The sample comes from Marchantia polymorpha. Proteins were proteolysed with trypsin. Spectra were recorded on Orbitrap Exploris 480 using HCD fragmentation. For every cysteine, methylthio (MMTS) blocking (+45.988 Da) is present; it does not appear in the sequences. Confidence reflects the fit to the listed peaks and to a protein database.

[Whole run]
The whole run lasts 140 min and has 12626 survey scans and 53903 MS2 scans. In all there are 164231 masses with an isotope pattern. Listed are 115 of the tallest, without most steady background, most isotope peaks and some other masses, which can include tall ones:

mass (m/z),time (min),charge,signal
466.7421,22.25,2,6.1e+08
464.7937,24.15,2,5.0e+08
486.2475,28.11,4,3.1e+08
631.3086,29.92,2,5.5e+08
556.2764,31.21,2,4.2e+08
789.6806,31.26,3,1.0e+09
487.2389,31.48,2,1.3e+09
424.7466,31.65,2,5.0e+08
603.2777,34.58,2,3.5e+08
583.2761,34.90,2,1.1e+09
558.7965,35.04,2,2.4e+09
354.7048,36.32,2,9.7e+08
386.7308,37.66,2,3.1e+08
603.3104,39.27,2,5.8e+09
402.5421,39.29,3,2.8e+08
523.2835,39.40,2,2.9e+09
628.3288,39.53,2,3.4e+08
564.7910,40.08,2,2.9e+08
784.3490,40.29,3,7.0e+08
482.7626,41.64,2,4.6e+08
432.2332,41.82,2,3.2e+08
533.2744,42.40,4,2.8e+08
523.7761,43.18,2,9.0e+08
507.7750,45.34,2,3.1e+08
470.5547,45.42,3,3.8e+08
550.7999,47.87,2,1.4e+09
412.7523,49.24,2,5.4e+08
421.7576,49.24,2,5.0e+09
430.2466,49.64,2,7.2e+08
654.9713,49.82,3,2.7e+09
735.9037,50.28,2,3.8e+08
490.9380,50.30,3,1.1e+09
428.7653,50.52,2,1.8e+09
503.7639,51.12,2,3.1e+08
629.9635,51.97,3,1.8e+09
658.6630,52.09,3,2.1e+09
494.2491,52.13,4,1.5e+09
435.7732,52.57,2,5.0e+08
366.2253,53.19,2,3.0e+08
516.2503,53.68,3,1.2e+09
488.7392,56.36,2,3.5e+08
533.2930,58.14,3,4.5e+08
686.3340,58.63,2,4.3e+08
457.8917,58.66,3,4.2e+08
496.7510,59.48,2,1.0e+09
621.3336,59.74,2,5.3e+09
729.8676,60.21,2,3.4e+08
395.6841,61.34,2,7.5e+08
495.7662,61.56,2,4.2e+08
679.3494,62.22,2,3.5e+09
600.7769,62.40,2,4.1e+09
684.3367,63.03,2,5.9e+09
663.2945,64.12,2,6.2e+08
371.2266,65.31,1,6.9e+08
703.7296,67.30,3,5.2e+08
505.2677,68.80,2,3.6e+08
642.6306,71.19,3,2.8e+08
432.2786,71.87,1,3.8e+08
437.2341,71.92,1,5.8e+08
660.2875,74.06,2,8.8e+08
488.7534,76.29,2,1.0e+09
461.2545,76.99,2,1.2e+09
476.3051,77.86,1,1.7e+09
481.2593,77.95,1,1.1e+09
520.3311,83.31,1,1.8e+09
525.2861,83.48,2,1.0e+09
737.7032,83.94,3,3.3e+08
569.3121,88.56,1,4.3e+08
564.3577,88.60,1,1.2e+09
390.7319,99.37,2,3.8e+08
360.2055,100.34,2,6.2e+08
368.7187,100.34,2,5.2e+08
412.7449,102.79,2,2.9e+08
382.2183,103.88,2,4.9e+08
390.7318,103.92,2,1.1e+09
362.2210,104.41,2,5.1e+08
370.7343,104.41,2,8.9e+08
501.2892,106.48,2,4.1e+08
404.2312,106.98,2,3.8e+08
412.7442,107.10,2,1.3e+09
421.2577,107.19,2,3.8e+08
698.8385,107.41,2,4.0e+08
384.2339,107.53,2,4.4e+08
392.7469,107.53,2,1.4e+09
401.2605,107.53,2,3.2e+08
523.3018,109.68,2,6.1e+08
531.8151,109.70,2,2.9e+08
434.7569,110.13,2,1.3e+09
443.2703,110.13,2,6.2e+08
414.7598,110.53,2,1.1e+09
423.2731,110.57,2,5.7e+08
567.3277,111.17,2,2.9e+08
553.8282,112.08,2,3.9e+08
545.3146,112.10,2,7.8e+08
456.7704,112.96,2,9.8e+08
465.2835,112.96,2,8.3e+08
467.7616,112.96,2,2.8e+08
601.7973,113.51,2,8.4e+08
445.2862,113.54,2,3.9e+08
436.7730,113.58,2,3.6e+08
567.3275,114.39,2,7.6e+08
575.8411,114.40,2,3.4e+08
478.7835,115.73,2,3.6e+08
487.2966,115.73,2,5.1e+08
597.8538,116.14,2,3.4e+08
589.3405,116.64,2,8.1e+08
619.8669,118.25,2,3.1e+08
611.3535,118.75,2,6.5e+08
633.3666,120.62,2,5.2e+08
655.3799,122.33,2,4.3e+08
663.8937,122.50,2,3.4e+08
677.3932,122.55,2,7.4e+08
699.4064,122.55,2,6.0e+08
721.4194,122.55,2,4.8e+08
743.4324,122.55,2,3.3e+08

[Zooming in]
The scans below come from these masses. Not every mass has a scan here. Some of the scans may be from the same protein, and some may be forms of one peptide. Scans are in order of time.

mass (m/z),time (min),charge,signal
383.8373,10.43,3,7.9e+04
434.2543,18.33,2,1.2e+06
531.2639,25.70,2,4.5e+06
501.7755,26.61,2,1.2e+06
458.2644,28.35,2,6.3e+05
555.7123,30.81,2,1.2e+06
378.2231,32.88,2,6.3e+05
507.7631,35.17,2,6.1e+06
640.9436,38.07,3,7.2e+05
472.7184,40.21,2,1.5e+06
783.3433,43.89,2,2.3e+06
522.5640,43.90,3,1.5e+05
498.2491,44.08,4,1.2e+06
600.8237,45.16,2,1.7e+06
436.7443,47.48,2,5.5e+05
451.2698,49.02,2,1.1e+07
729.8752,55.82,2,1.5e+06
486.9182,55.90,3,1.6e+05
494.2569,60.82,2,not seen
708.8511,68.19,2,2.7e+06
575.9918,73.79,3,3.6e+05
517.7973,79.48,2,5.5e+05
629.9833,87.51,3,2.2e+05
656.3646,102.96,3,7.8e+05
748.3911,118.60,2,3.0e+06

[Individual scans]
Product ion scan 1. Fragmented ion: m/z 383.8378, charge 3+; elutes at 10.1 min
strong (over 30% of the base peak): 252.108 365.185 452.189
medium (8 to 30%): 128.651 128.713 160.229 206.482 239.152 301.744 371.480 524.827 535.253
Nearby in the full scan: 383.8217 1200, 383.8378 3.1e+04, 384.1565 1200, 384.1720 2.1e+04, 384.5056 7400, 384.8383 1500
Sequence: NHAEVSM(ox)AM(ox)K
Certainty: 0.55
Fragment annotation: 452.189 b4; 252.108 b2; 365.185 y3; 535.253 y5-CH4SO

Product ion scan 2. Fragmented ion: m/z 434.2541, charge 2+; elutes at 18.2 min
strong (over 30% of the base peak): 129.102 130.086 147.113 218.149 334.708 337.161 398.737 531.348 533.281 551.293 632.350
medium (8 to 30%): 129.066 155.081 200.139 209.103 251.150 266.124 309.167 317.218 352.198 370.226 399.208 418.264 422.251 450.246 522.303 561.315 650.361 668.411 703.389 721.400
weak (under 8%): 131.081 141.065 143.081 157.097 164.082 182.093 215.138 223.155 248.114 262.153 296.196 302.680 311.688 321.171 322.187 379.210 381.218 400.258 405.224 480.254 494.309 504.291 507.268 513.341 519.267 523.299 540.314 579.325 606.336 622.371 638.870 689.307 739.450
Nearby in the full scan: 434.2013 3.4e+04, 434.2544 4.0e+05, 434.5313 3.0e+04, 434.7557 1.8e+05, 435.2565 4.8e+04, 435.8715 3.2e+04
Sequence: AGAHLTVAK
Certainty: 0.99
Fragment annotation: 129.102 y1-H2O; 130.086 y1-NH3; 147.113 y1; 334.708 y6++; 218.149 y2; 632.350 b7-H2O; 551.293 b6; 531.348 y5; 337.161 b4; 398.737 y8++; 533.281 b6-H2O; 650.361 b7; 450.246 b5; 418.264 y4; 129.066 b2; 309.167 a4; 668.411 y6; 251.150 int HL; 422.251 a5; 370.226 y7++; 721.400 b8; 200.139 y2-H2O; 266.124 int GAH; 209.103 int AH; 352.198 b8-H2O++; 317.218 y3; 703.389 b8-H2O; 223.155 int HL-CO; 322.187 int AHL; 622.371 a7; 739.450 y7; 379.210 int GAHL; 215.138 int LT; 182.093 b3-H2O; 523.299 a6; 400.258 y4-H2O; 513.341 y5-H2O

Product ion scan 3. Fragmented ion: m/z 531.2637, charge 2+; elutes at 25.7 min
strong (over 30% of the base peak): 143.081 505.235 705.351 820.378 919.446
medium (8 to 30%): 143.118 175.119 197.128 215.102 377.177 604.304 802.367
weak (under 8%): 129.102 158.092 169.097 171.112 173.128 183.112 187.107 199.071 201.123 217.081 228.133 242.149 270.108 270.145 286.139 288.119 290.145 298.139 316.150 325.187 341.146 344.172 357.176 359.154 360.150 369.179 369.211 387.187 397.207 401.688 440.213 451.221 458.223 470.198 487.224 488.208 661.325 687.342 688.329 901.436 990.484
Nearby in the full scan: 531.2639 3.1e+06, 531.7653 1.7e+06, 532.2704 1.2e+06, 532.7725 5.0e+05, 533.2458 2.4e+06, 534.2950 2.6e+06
Sequence: AAVDTVQSDR
Certainty: 0.99
Fragment annotation: 820.378 y7; 705.351 y6; 143.081 b2; 505.235 y4; 919.446 y8; 604.304 y5; 175.119 y1; 802.367 y7-H2O; 377.177 y3; 215.102 int VD; 143.118 int AV-CO; 298.139 int VDT-H2O; 316.150 int VDT; 242.149 b3; 488.208 y4-NH3; 187.107 int VD-CO; 171.112 int AV; 217.081 int DT; 173.128 int TV-CO; 990.484 y9; 401.688 y7-H2O++; 487.224 y4-H2O; 357.176 b4; 901.436 y8-H2O; 451.221 y8-H2O++; 286.139 int AVD; 440.213 b5-H2O; 458.223 b5; 201.123 int TV; 687.342 y6-H2O; 290.145 y2; 360.150 y3-NH3; 228.133 int VQ; 688.329 y6-NH3; 158.092 y1-NH3; 199.071 int DT-H2O; 183.112 int TV-H2O; 387.187 int AVDT; 344.172 y6-H2O++

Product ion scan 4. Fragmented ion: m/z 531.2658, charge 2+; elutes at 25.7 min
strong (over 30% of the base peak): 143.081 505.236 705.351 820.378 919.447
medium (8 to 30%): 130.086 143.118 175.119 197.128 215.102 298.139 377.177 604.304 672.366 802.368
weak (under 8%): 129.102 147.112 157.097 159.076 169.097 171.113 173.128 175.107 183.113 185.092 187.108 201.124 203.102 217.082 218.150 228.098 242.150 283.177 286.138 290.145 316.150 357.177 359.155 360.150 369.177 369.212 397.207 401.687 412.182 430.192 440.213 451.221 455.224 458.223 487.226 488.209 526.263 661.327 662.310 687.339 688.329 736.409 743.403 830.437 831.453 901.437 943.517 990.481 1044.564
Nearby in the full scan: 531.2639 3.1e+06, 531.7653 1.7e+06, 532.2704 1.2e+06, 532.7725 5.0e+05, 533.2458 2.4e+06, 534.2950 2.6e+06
Same precursor as scan 3 and at about the same time. The peaks in common include that scan's y2, y3, y4, y5, y6, y7, y8 and y9.
Sequence: AAVDTVQSDR
Certainty: 0.99
Fragment annotation: 820.378 y7; 705.351 y6; 143.081 b2; 505.236 y4; 919.447 y8; 604.304 y5; 175.119 y1; 377.177 y3; 802.368 y7-H2O; 215.102 int VD; 143.118 int AV-CO; 298.139 int VDT-H2O; 187.108 int VD-CO; 242.150 b3; 316.150 int VDT; 171.113 int AV; 217.082 int DT; 488.209 y4-NH3; 173.128 int TV-CO; 290.145 y2; 901.437 y8-H2O; 487.226 y4-H2O; 440.213 b5-H2O; 286.138 int AVD; 990.481 y9; 357.177 b4; 451.221 y8-H2O++; 360.150 y3-NH3; 687.339 y6-H2O; 430.192 int VQSD; 201.124 int TV; 401.687 y7-H2O++; 183.113 int TV-H2O; 458.223 b5; 688.329 y6-NH3

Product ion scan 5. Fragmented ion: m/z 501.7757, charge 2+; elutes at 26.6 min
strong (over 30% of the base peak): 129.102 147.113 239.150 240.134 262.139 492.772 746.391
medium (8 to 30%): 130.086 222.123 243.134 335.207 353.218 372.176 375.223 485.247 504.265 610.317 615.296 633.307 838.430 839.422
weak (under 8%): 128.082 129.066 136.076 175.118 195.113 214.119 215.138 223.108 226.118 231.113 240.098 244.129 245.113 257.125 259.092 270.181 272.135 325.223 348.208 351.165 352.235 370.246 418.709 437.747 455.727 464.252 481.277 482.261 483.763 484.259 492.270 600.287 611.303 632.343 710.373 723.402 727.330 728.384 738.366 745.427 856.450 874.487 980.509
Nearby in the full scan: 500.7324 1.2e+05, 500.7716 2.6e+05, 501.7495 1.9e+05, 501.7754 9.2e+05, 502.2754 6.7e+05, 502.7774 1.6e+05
Sequence: QKLEELDK
Certainty: 0.99
Fragment annotation: 129.102 y1-H2O; 492.772 prec-H2O++; 746.391 y6; 147.113 y1; 240.134 b2-NH3; 262.139 y2; 239.150 b2-H2O; 633.307 y5; 130.086 y1-NH3; 504.265 y4; 375.223 y3; 353.218 b3-NH3; 838.430 b7-H2O; 372.176 int LEE; 610.317 b5-H2O; 243.134 int LE; 615.296 y5-H2O; 723.402 b6-H2O; 874.487 y7; 611.303 b5-NH3; 259.092 int EE; 437.747 y7++; 481.277 b4-H2O; 244.129 y2-H2O; 482.261 b4-NH3; 215.138 int LE-CO; 352.235 b3-H2O; 728.384 y6-H2O; 245.113 y2-NH3; 370.246 b3

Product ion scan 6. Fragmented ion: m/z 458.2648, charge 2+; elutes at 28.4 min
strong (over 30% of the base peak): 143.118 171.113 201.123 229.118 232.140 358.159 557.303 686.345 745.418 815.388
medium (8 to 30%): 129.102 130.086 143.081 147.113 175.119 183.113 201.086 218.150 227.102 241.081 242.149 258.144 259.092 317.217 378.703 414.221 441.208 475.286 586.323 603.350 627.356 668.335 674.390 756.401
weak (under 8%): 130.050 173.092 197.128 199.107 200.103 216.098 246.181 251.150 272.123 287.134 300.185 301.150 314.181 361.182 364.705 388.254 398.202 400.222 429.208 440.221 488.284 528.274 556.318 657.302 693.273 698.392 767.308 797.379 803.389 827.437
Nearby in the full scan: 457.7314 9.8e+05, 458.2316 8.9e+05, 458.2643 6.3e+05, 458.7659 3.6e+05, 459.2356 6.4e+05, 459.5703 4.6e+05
Sequence: GLAAQSAVAK
Certainty: 0.99
Fragment annotation: 143.118 a2; 201.123 y2-NH3; 171.113 b2; 745.418 y8; 129.102 y1-H2O; 147.113 y1; 475.286 y5; 242.149 b3; 603.350 y6; 130.086 y1-NH3; 218.150 y2; 586.323 y6-NH3; 317.217 y3; 258.144 int SAV; 388.254 y4; 287.134 int AQS; 528.274 b6

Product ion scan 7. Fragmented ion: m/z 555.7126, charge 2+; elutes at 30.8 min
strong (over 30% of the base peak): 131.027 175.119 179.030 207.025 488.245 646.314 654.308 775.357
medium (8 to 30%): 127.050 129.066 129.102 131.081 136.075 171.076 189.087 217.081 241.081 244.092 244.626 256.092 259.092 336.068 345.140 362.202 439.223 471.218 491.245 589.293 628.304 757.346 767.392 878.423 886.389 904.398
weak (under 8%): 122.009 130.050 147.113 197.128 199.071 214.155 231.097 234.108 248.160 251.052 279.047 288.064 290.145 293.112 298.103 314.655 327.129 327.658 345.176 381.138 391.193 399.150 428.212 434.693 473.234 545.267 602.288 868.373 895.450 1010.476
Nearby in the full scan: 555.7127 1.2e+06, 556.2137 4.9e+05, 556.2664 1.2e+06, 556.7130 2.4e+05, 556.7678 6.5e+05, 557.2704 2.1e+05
Sequence: GCEEGTPTDR
Certainty: 0.99
Fragment annotation: 488.245 y4; 646.314 y6; 179.030 a2; 775.357 y7; 175.119 y1; 207.025 b2; 904.398 y8; 757.346 y7-H2O; 628.304 y6-H2O; 189.087 int TD-CO; 217.081 int TD; 589.293 y5; 886.389 y8-H2O; 241.081 int EE-H2O; 259.092 int EE; 336.068 b3; 471.218 y4-NH3; 279.047 int CE; 391.193 y3; 314.655 y6-H2O++; 231.097 int EE-CO; 251.052 int CE-CO; 290.145 y2; 199.071 int TD-H2O

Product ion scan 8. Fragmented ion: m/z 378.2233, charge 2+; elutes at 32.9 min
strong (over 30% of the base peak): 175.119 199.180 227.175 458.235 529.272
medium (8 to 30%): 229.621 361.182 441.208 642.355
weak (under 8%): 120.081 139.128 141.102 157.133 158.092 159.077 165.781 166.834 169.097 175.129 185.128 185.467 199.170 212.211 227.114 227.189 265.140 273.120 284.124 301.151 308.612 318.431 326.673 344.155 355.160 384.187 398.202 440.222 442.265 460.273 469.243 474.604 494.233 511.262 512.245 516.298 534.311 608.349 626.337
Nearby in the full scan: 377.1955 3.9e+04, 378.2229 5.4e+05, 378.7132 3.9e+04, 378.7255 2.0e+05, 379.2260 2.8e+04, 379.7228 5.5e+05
Sequence: LLAPADR
Certainty: 0.99
Fragment annotation: 529.272 y5; 199.180 a2; 458.235 y4; 227.175 b2; 175.119 y1; 229.621 y4++; 642.355 y6; 441.208 y4-NH3; 361.182 y3; 169.097 int AP; 512.245 y5-NH3; 141.102 int AP-CO; 273.120 y2-NH3; 511.262 y5-H2O; 157.133 int LA-CO; 158.092 y1-NH3; 355.160 int APAD; 344.155 y3-NH3; 440.222 y4-H2O; 284.124 int PAD; 265.140 y5++; 185.128 int LA

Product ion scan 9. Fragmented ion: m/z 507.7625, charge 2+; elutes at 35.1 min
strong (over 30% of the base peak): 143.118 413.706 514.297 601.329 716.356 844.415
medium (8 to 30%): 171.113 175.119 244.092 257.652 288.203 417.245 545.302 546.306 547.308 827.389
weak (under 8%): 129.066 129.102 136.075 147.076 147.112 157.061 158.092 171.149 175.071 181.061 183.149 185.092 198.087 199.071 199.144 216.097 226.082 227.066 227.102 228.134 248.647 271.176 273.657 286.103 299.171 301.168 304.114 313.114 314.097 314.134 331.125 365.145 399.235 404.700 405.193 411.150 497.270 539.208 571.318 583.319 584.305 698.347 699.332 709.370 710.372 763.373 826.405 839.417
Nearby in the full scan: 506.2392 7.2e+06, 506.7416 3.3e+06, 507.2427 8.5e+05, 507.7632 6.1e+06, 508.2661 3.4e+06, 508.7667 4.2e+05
Sequence: AVQDSPELR
Certainty: 0.99
Fragment annotation: 143.118 a2; 844.415 y7; 601.329 y5; 716.356 y6; 413.706 y7-H2O++; 514.297 y4; 288.203 y2; 827.389 y7-NH3; 171.113 b2; 257.652 y4++; 175.119 y1; 244.092 int QD; 417.245 y3; 826.405 y7-H2O; 497.270 y4-NH3; 227.102 int PE; 299.171 b3; 271.176 a3; 228.134 int VQ; 301.168 y5++; 331.125 int QDS; 698.347 y6-H2O; 313.114 int QDS-H2O; 583.319 y5-H2O; 216.097 int QD-CO; 399.235 y3-H2O; 699.332 y6-NH3; 158.092 y1-NH3; 248.647 y4-H2O++; 185.092 int SP; 584.305 y5-NH3; 314.134 int SPE

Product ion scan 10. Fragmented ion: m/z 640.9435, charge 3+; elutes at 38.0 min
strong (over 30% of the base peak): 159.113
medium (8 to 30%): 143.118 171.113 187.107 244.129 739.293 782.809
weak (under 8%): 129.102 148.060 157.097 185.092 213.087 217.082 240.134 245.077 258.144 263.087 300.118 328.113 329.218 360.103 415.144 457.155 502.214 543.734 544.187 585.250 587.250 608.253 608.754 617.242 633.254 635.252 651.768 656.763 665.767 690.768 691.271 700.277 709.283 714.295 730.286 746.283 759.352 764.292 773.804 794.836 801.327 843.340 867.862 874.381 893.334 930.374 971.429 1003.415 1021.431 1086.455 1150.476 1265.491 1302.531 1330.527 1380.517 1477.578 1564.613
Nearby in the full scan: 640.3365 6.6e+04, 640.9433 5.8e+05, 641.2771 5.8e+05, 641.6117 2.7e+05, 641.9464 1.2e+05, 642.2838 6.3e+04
Sequence: SVGISPDDEKEEKDEDE
Certainty: 0.99
Fragment annotation: 159.113 a2; 739.293 y12++; 143.118 int GI-CO; 187.107 b2; 782.809 y13++; 171.113 int GI; 244.129 b3; 1477.578 y12; 867.862 y15++; 258.144 int EK; 129.102 int VG-CO; 328.113 int PDD; 635.252 y5; 263.087 y2; 1021.431 y8; 415.144 int SPDD; 1150.476 y9; 764.292 y6; 157.097 int VG; 773.804 y13-H2O++; 893.334 y7; 730.286 y12-H2O++; 185.092 int SP; 245.077 y2-H2O; 240.134 int EK-H2O; 148.060 y1; 213.087 int PD; 1380.517 y11; 300.118 int SPD; 457.155 int PDDE; 1265.491 y10; 1003.415 y8-H2O; 714.295 int PDDEKE; 1564.613 y13; 360.103 int DDE; 502.214 y8-H2O++; 691.271 y11++ isotope; 585.250 int PDDEK; 746.283 y6-H2O; 690.768 y11++; 633.254 y10++; 617.242 y5-H2O

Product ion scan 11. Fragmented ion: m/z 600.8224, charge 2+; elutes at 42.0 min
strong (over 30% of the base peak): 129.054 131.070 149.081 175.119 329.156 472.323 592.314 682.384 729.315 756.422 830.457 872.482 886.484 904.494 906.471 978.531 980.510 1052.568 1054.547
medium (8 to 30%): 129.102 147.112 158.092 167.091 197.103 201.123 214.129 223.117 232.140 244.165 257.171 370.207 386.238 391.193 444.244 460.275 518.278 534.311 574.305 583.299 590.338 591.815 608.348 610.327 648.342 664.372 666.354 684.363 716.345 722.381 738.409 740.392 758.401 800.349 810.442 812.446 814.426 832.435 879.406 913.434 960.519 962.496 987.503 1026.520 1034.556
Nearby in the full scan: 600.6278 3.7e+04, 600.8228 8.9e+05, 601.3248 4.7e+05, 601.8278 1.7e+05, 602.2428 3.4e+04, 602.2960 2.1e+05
Sequence: GRDPSTDALLR
Certainty: 0.90
Fragment annotation: 872.482 y8; 175.119 y1; 472.323 y4; 329.156 b3; 729.315 b7; 913.434 b9; 987.503 y9; 800.349 b8; 758.401 y7-NH3; 591.815 prec-H2O++; 1026.520 b10; 197.103 b2-NH3; 158.092 y1-NH3; 214.129 b2

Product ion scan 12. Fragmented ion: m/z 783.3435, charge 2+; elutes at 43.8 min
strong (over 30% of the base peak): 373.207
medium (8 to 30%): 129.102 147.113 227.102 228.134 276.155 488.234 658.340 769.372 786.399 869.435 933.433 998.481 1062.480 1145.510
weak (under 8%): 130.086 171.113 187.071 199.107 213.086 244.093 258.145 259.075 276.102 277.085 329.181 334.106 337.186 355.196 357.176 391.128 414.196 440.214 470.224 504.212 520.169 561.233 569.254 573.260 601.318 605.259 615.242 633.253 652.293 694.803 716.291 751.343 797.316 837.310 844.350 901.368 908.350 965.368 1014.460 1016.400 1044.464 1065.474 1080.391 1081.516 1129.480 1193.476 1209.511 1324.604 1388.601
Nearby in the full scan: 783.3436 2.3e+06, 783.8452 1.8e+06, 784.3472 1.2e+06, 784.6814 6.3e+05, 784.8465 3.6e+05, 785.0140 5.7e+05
Sequence: LGGEM(ox)EM(ox)QGIDPEK
Certainty: 0.99
Fragment annotation: 373.207 y3; 488.234 y4; 658.340 y6; 147.113 y1; 227.102 int PE; 933.433 y8; 1062.480 y9; 869.435 y8-CH4SO; 769.372 y7-NH3; 228.134 b3; 129.102 y1-H2O; 1145.510 y10-CH4SO; 786.399 y7; 998.481 y9-CH4SO; 276.155 y2; 277.085 int EM(ox); 130.086 y1-NH3; 171.113 b2; 244.093 int GGE; 258.145 y2-H2O; 199.107 int PE-CO; 329.181 a4; 1129.480 b11-CH4SO; 357.176 b4; 1193.476 b11; 605.259 y10++; 391.128 int GGEM(ox); 751.343 prec-CH4SO++; 187.071 int GE; 1209.511 y10; 259.075 int EM(ox)-H2O; 355.196 y3-H2O; 334.106 int GEM(ox); 1388.601 y13-CH4SO; 716.291 b7-CH4SO; 213.086 int DP; 440.214 b5-CH4SO; 601.318 y5; 901.368 b9-CH4SO; 844.350 b8-CH4SO; 633.253 b6; 908.350 b8; 965.368 b9; 470.224 y4-H2O; 1044.464 y9-H2O; 615.242 b6-H2O; 504.212 b5; 569.254 b6-CH4SO; 573.260 y10-CH4SO++; 414.196 int QGID; 1014.460 b10-CH4SO; 276.102 int M(ox)Q

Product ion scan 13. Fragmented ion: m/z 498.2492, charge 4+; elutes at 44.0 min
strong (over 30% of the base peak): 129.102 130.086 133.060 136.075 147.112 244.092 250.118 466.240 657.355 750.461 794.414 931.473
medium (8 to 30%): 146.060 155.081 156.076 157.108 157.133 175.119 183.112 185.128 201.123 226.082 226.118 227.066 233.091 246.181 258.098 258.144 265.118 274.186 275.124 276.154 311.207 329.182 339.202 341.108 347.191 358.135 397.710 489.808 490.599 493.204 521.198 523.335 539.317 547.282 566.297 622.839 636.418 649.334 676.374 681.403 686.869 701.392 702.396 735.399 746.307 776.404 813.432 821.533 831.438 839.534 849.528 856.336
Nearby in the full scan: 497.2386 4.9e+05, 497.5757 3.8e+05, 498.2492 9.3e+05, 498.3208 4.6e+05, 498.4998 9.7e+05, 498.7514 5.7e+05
Sequence: no reliable match

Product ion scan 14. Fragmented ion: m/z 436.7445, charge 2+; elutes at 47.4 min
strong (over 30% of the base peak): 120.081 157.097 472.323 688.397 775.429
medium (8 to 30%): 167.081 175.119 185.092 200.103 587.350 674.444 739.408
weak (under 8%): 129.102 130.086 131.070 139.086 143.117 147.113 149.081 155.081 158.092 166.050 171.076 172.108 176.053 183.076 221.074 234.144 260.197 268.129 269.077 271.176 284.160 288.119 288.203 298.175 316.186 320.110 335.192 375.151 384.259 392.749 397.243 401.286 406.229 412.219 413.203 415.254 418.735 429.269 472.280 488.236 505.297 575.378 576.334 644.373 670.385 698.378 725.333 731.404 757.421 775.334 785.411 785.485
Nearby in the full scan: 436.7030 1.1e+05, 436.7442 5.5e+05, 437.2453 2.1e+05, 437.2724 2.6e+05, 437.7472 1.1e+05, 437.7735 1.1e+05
Sequence: PSTDALLR
Certainty: 0.99
Fragment annotation: 775.429 y7; 688.397 y6; 472.323 y4; 157.097 a2; 175.119 y1; 587.350 y5; 185.092 b2; 167.081 b2-H2O; 757.421 y7-H2O; 271.176 y2-NH3; 288.203 y2; 375.151 int STDA; 288.119 int TDA; 268.129 b3-H2O; 401.286 y3; 670.385 y6-H2O; 158.092 y1-NH3; 384.259 y3-NH3

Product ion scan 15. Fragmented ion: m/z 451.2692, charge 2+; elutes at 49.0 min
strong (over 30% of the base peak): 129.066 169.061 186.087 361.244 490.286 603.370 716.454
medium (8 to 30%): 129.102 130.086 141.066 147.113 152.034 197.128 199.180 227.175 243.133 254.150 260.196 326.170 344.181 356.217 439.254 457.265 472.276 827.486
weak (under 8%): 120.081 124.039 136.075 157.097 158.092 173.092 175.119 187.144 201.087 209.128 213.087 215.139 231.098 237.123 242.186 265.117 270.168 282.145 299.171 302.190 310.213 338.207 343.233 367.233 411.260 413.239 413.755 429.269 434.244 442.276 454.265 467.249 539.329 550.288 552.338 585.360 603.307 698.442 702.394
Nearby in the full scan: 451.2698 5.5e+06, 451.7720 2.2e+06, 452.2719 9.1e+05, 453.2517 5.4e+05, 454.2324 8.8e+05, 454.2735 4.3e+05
Sequence: GQIIETIK
Certainty: 0.99
Fragment annotation: 186.087 b2; 603.370 y5; 169.061 b2-NH3; 716.454 y6; 490.286 y4; 361.244 y3; 147.113 y1; 344.181 int IET; 260.196 y2; 326.170 int IET-H2O; 457.265 int IIET; 227.175 int II; 472.276 y4-H2O; 199.180 int II-CO; 197.128 int TI-H2O; 243.133 int IE; 129.102 y1-H2O; 130.086 y1-NH3; 356.217 int IIE; 827.486 y7-NH3; 158.092 a2; 187.144 int TI-CO; 213.087 int ET-H2O; 299.171 b3; 413.755 y7-H2O++; 215.139 int TI; 231.098 int ET; 585.360 y5-H2O; 698.442 y6-H2O; 302.190 y5++; 338.207 int IIE-H2O; 282.145 b3-NH3; 343.233 y3-H2O; 242.186 y2-H2O

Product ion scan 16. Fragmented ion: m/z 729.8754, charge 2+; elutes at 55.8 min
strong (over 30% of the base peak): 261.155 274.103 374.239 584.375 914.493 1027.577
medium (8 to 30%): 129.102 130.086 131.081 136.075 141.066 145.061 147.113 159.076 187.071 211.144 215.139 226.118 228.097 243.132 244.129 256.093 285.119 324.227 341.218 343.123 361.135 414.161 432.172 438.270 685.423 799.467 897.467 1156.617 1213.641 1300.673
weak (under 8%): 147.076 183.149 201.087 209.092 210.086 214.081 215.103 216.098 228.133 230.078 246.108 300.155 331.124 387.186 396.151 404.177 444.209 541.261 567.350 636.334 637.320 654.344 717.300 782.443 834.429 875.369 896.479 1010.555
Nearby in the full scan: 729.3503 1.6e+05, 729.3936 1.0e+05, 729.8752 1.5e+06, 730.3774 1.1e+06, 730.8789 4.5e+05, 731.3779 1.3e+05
Sequence: ASSGELDNTPIINK
Certainty: 0.99
Fragment annotation: 584.375 y5; 261.155 y2; 914.493 y8; 1027.577 y9; 374.239 y3; 274.103 int SGE; 129.102 y1-H2O; 799.467 y7; 147.113 y1; 159.076 b2; 685.423 y6; 228.097 b3-H2O; 131.081 a2; 187.071 int GE; 1213.641 y11; 211.144 int PI; 145.061 int SG; 244.129 y2-NH3; 341.218 int IIN; 285.119 b4-H2O; 432.172 b5; 130.086 y1-NH3; 897.467 y8-NH3; 361.135 int SSGE; 1300.673 y12; 256.093 int SGE-H2O; 215.139 int EL-CO; 141.066 b2-H2O; 324.227 int PII; 243.132 int EL; 1156.617 y10; 414.161 b5-H2O; 438.270 int PIIN; 183.149 int PI-CO; 300.155 int GEL; 444.209 int LDNT; 387.186 int SGEL; 875.369 b9; 1010.555 y9-NH3; 567.350 y5-NH3; 404.177 a5; 246.108 b3; 331.124 int DNT; 896.479 y8-H2O; 230.078 int DN; 216.098 int NT; 228.133 int IN; 782.443 y7-NH3

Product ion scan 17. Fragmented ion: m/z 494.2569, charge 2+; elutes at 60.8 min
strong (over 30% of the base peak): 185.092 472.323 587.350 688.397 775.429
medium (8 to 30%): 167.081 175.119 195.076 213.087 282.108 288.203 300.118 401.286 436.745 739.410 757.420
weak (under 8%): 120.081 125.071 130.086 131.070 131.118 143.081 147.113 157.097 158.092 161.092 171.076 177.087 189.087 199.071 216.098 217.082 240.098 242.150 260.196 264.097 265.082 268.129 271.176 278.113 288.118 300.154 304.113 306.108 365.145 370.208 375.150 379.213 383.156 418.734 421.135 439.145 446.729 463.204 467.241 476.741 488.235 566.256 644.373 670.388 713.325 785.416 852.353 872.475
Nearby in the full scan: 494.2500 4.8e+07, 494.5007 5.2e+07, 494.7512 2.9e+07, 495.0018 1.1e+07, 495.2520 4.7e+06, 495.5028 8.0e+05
Compared with scan 14, this peptide measures about 115.02 Da heavier. The peaks in common include that scan's y1, y2, y3, y4, y5, y6 and y7. Shifted by that mass: scan 14's b2 to 300.118 (b3 here).
Sequence: DPSTDALLR
Certainty: 0.99
Fragment annotation: 775.429 y7; 185.092 a2; 472.323 y4; 688.397 y6; 587.350 y5; 175.119 y1; 213.087 b2; 288.203 y2; 282.108 b3-H2O; 436.745 y8++; 401.286 y3; 300.118 b3; 757.420 y7-H2O; 195.076 b2-H2O; 271.176 y2-NH3; 375.150 int STDA; 171.076 int ST-H2O; 300.154 int DAL; 288.118 int TDA; 161.092 int ST-CO; 670.388 y6-H2O; 189.087 int ST; 872.475 y8; 383.156 b4-H2O; 217.082 int TD; 379.213 y7-H2O++; 304.113 int STD; 199.071 int TD-H2O; 158.092 y1-NH3

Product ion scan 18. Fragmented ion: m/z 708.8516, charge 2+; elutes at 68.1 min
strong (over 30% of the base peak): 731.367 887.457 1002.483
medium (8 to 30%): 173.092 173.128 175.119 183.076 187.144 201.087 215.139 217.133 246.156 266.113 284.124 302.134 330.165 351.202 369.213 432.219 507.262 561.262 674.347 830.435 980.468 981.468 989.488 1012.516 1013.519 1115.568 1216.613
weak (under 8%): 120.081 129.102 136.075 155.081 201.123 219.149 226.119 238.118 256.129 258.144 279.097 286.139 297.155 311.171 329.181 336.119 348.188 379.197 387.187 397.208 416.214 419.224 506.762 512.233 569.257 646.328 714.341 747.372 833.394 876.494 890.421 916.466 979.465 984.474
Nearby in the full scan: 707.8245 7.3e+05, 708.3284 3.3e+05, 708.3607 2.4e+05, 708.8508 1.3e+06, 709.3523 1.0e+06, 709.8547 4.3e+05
Sequence: EATLN(deam)GVGLEGEAR
Certainty: 0.99
Fragment annotation: 731.367 y7; 1002.483 y10; 887.457 y9; 284.124 b3-H2O; 1115.568 y11; 201.087 b2; 302.134 b3; 432.219 y4; 187.144 int TL-CO; 830.435 y8; 173.092 a2; 561.262 y5; 246.156 y2; 1216.613 y12; 175.119 y1; 183.076 b2-H2O; 674.347 y6; 330.165 int TLN(deam); 215.139 int TL; 397.208 b4-H2O; 569.257 b6-H2O; 984.474 y10-H2O; 286.139 int LN(deam)G; 512.233 b5-H2O; 387.187 int TLN(deam)G; 714.341 y7-NH3

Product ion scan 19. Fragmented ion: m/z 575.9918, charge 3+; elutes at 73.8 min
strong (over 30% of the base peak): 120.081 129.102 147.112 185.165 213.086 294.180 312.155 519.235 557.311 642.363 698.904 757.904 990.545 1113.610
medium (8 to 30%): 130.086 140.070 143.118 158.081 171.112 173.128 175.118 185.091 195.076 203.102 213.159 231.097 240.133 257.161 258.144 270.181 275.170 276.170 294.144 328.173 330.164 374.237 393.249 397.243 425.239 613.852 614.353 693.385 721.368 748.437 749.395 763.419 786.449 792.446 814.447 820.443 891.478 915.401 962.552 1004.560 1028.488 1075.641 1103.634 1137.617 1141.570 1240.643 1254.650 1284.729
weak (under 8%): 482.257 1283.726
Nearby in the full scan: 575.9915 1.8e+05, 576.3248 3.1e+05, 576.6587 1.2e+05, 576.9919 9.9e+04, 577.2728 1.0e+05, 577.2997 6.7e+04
Sequence: ETVLGLGGGRPPAQVFK
Certainty: 0.99
Fragment annotation: 642.363 y13++; 185.165 int VL-CO; 557.311 y11++; 147.112 y1; 213.086 b2-H2O; 294.180 y2; 129.102 y1-H2O; 120.081 imm F; 698.904 y14++; 1113.610 y11; 312.155 b3-H2O; 143.118 int LG-CO; 130.086 y1-NH3; 203.102 a2; 213.159 int VL; 614.353 y12++ isotope; 613.852 y12++; 786.449 y7; 231.097 b2; 748.437 y15++; 330.164 b3; 171.112 int LG; 425.239 b4-H2O; 270.181 int VLG; 393.249 y3; 328.173 int GGGR; 276.170 y2-H2O; 1283.726 y13; 482.257 b5-H2O

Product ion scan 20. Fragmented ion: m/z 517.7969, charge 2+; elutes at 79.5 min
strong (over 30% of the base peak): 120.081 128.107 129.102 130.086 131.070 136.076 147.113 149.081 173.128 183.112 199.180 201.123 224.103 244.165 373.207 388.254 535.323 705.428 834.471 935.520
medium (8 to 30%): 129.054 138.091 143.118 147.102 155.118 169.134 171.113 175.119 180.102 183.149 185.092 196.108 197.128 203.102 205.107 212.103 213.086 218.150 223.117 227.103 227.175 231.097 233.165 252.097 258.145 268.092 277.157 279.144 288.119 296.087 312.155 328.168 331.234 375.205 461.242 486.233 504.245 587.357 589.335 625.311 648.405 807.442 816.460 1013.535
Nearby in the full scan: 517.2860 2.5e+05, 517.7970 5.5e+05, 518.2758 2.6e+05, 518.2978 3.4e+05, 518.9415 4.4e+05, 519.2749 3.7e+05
Sequence: VTEGLFGLAK
Certainty: 0.99
Fragment annotation: 173.128 a2; 705.428 y7; 834.471 y8; 129.102 y1-H2O; 147.113 y1; 120.081 imm F; 201.123 b2; 935.520 y9; 388.254 y4; 535.323 y5; 183.112 b2-H2O; 130.086 y1-NH3; 218.150 y2; 203.102 int TE-CO; 231.097 int TE; 816.460 y8-H2O; 648.405 y6; 331.234 y3; 288.119 int TEG; 312.155 b3-H2O; 375.205 int GLFG; 171.113 int GL; 143.118 int GL-CO; 213.086 int TE-H2O

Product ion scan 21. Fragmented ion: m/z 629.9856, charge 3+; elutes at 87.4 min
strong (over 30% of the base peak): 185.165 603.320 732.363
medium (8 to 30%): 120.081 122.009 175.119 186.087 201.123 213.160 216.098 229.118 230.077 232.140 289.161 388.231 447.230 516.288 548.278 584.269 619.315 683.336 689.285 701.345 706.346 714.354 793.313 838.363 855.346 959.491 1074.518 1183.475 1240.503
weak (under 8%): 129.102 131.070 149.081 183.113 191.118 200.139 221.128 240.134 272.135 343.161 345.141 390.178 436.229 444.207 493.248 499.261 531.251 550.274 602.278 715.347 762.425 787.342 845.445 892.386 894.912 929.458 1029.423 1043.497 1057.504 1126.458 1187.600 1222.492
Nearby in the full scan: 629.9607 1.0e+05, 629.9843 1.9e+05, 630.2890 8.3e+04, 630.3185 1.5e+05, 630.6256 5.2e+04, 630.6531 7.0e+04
Sequence: VESQGTVLDNIESQVNR
Certainty: 0.99
Fragment annotation: 732.363 y6; 603.320 y5; 185.165 int VL-CO; 229.118 b2; 201.123 a2; 289.161 y2; 584.269 b6-H2O; 388.231 y3; 175.119 y1; 959.491 y8; 213.160 int VL; 714.354 y6-H2O; 230.077 int DN; 516.288 y4; 683.336 b7-H2O; 1074.518 y9; 701.345 b7; 216.098 int SQ; 186.087 int QG; 343.161 int LDN; 272.135 y2-NH3; 1043.497 b10; 499.261 y4-NH3; 602.278 b6; 929.458 b9; 444.207 b4; 845.445 y7; 1187.600 y10; 345.141 int ESQ

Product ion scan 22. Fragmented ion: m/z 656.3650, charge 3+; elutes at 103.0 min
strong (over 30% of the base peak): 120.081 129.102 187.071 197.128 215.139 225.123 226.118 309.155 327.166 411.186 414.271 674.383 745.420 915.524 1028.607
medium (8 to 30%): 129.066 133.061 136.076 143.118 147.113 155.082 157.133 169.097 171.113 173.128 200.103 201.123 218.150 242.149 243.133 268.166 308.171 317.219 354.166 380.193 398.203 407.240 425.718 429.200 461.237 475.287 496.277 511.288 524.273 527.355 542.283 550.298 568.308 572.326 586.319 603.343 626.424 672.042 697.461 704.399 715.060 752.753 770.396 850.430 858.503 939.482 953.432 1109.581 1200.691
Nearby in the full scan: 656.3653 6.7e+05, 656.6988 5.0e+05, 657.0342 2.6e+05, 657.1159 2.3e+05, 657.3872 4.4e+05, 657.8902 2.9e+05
Against scan 6, the neutral mass is about 1051.56 Da heavier. Shared peaks include that scan's y1, y2, y3, y5, y6 and y8.
Sequence: EIEGLPQTALGLAAQSAVAK
Certainty: 0.99
Fragment annotation: 915.524 y10; 215.139 a2; 674.383 y7; 745.420 y8; 411.186 b4-H2O; 309.155 int PQT-H2O; 225.123 b2-H2O; 226.118 int PQ; 129.102 y1-H2O; 1028.607 y11; 327.166 int PQT; 187.071 int EG; 147.113 y1; 475.287 y5; 603.343 y6; 398.203 int PQTA; 242.149 int ALG; 243.133 b2; 171.113 int GL; 858.503 y9; 143.118 int GL-CO; 542.283 b5; 568.308 int PQTALG; 218.150 y2; 317.219 y3; 201.123 y2-NH3; 1200.691 y13; 939.482 b9; 429.200 b4; 268.166 int GLP; 354.166 b3-H2O; 1109.581 b11; 200.103 int AQ; 511.288 int PQTAL; 704.399 y15-H2O++; 850.430 b8-H2O; 524.273 b5-H2O; 586.319 y6-NH3

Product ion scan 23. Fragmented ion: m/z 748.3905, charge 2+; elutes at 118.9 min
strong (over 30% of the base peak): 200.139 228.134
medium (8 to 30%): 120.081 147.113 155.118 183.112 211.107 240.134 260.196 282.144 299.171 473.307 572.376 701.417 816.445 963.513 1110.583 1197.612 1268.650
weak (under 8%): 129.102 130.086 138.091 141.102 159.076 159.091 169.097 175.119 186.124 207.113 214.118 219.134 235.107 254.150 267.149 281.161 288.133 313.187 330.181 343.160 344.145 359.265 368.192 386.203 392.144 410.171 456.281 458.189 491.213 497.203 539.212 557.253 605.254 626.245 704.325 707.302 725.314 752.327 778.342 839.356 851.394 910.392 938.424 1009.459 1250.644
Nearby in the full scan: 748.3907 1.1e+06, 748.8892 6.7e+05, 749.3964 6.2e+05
Sequence: NLASFFDEVNVIK
Certainty: 0.99
Fragment annotation: 200.139 a2; 228.134 b2; 1197.612 y10; 1268.650 y11; 299.171 b3; 963.513 y8; 120.081 imm F; 816.445 y7; 473.307 y4; 1110.583 y9; 211.107 b2-NH3; 701.417 y6; 282.144 b3-NH3; 260.196 y2; 147.113 y1; 572.376 y5; 368.192 b4-H2O; 214.118 int VN; 392.144 int FDE; 129.102 y1-H2O; 207.113 int SF-CO; 130.086 y1-NH3; 281.161 b3-H2O; 491.213 int FDEV; 458.189 int DEVN; 386.203 b4; 313.187 int VNV; 497.203 int SFFD; 359.265 y3; 778.342 b7-NH3; 410.171 int FFD; 159.076 int AS; 343.160 int EVN; 235.107 int SF; 456.281 y4-NH3; 344.145 int DEV; 186.124 int VN-CO; 539.212 int FFDE; 1250.644 y11-H2O

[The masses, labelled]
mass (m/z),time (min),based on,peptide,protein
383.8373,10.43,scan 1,NHAEVSM(ox)AM(ox)K (uncertain),"oligopeptidase A (A0A176VT97), if the peptide is right"
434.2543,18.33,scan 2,AGAHLTVAK,t-SNARE coiled-coil homology domain-containing protein (A0AAF6BLX3)
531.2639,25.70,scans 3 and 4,AAVDTVQSDR,oligopeptidase A (A0A176VT97)
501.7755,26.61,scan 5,QKLEELDK,t-SNARE coiled-coil homology domain-containing protein (A0AAF6BLX3)
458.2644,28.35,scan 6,GLAAQSAVAK,oligopeptidase A (A0A176VT97)
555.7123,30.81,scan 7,GCEEGTPTDR,t-SNARE coiled-coil homology domain-containing protein (A0AAF6BLX3)
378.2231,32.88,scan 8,LLAPADR,oligopeptidase A (A0A176VT97)
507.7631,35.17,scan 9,AVQDSPELR,oligopeptidase A (A0A176VT97)
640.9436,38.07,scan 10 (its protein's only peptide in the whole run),SVGISPDDEKEEKDEDE,Armadillo-like repeats domain-containing protein (A0A176WBC9) (rests on one peptide)
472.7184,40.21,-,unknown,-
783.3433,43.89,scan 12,LGGEM(ox)EM(ox)QGIDPEK,t-SNARE coiled-coil homology domain-containing protein (A0AAF6BLX3)
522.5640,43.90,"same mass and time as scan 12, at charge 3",LGGEM(ox)EM(ox)QGIDPEK,t-SNARE coiled-coil homology domain-containing protein (A0AAF6BLX3)
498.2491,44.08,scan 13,unknown,-
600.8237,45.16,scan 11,GRDPSTDALLR,oligopeptidase A (A0A176VT97)
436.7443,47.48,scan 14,PSTDALLR,oligopeptidase A (A0A176VT97)
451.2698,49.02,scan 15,GQIIETIK,t-SNARE coiled-coil homology domain-containing protein (A0AAF6BLX3)
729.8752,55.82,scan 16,ASSGELDNTPIINK,oligopeptidase A (A0A176VT97)
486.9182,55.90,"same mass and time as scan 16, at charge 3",ASSGELDNTPIINK,oligopeptidase A (A0A176VT97)
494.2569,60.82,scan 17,DPSTDALLR,oligopeptidase A (A0A176VT97)
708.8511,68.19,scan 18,EATLN(deam)GVGLEGEAR,oligopeptidase A (A0A176VT97)
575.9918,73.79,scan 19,ETVLGLGGGRPPAQVFK,oligopeptidase A (A0A176VT97)
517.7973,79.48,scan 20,VTEGLFGLAK,oligopeptidase A (A0A176VT97)
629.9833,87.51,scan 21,VESQGTVLDNIESQVNR,t-SNARE coiled-coil homology domain-containing protein (A0AAF6BLX3)
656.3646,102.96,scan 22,EIEGLPQTALGLAAQSAVAK,oligopeptidase A (A0A176VT97)
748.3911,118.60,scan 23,NLASFFDEVNVIK,t-SNARE coiled-coil homology domain-containing protein (A0AAF6BLX3)

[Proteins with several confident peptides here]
- Scans 2, 5, 7, 12, 15, 21 and 23: 7 peptides of t-SNARE coiled-coil homology domain-containing protein (Mp_6g00050, A0AAF6BLX3). These scans cover residues 24-50, 102-109, 119-128, 203-210, 240-256 and 264-272 of its 306 residues.
- Scans 3, 4, 6, 8, 9, 11, 14, 16, 17, 18, 19, 20 and 22: 12 peptides of oligopeptidase A (AXG93_4079s1310, A0A176VT97). These scans cover residues 199-217, 260-273, 310-329, 374-387, 489-498, 561-567, 780-796 and 800-810 of its 820 residues. Scan 1 may belong here too.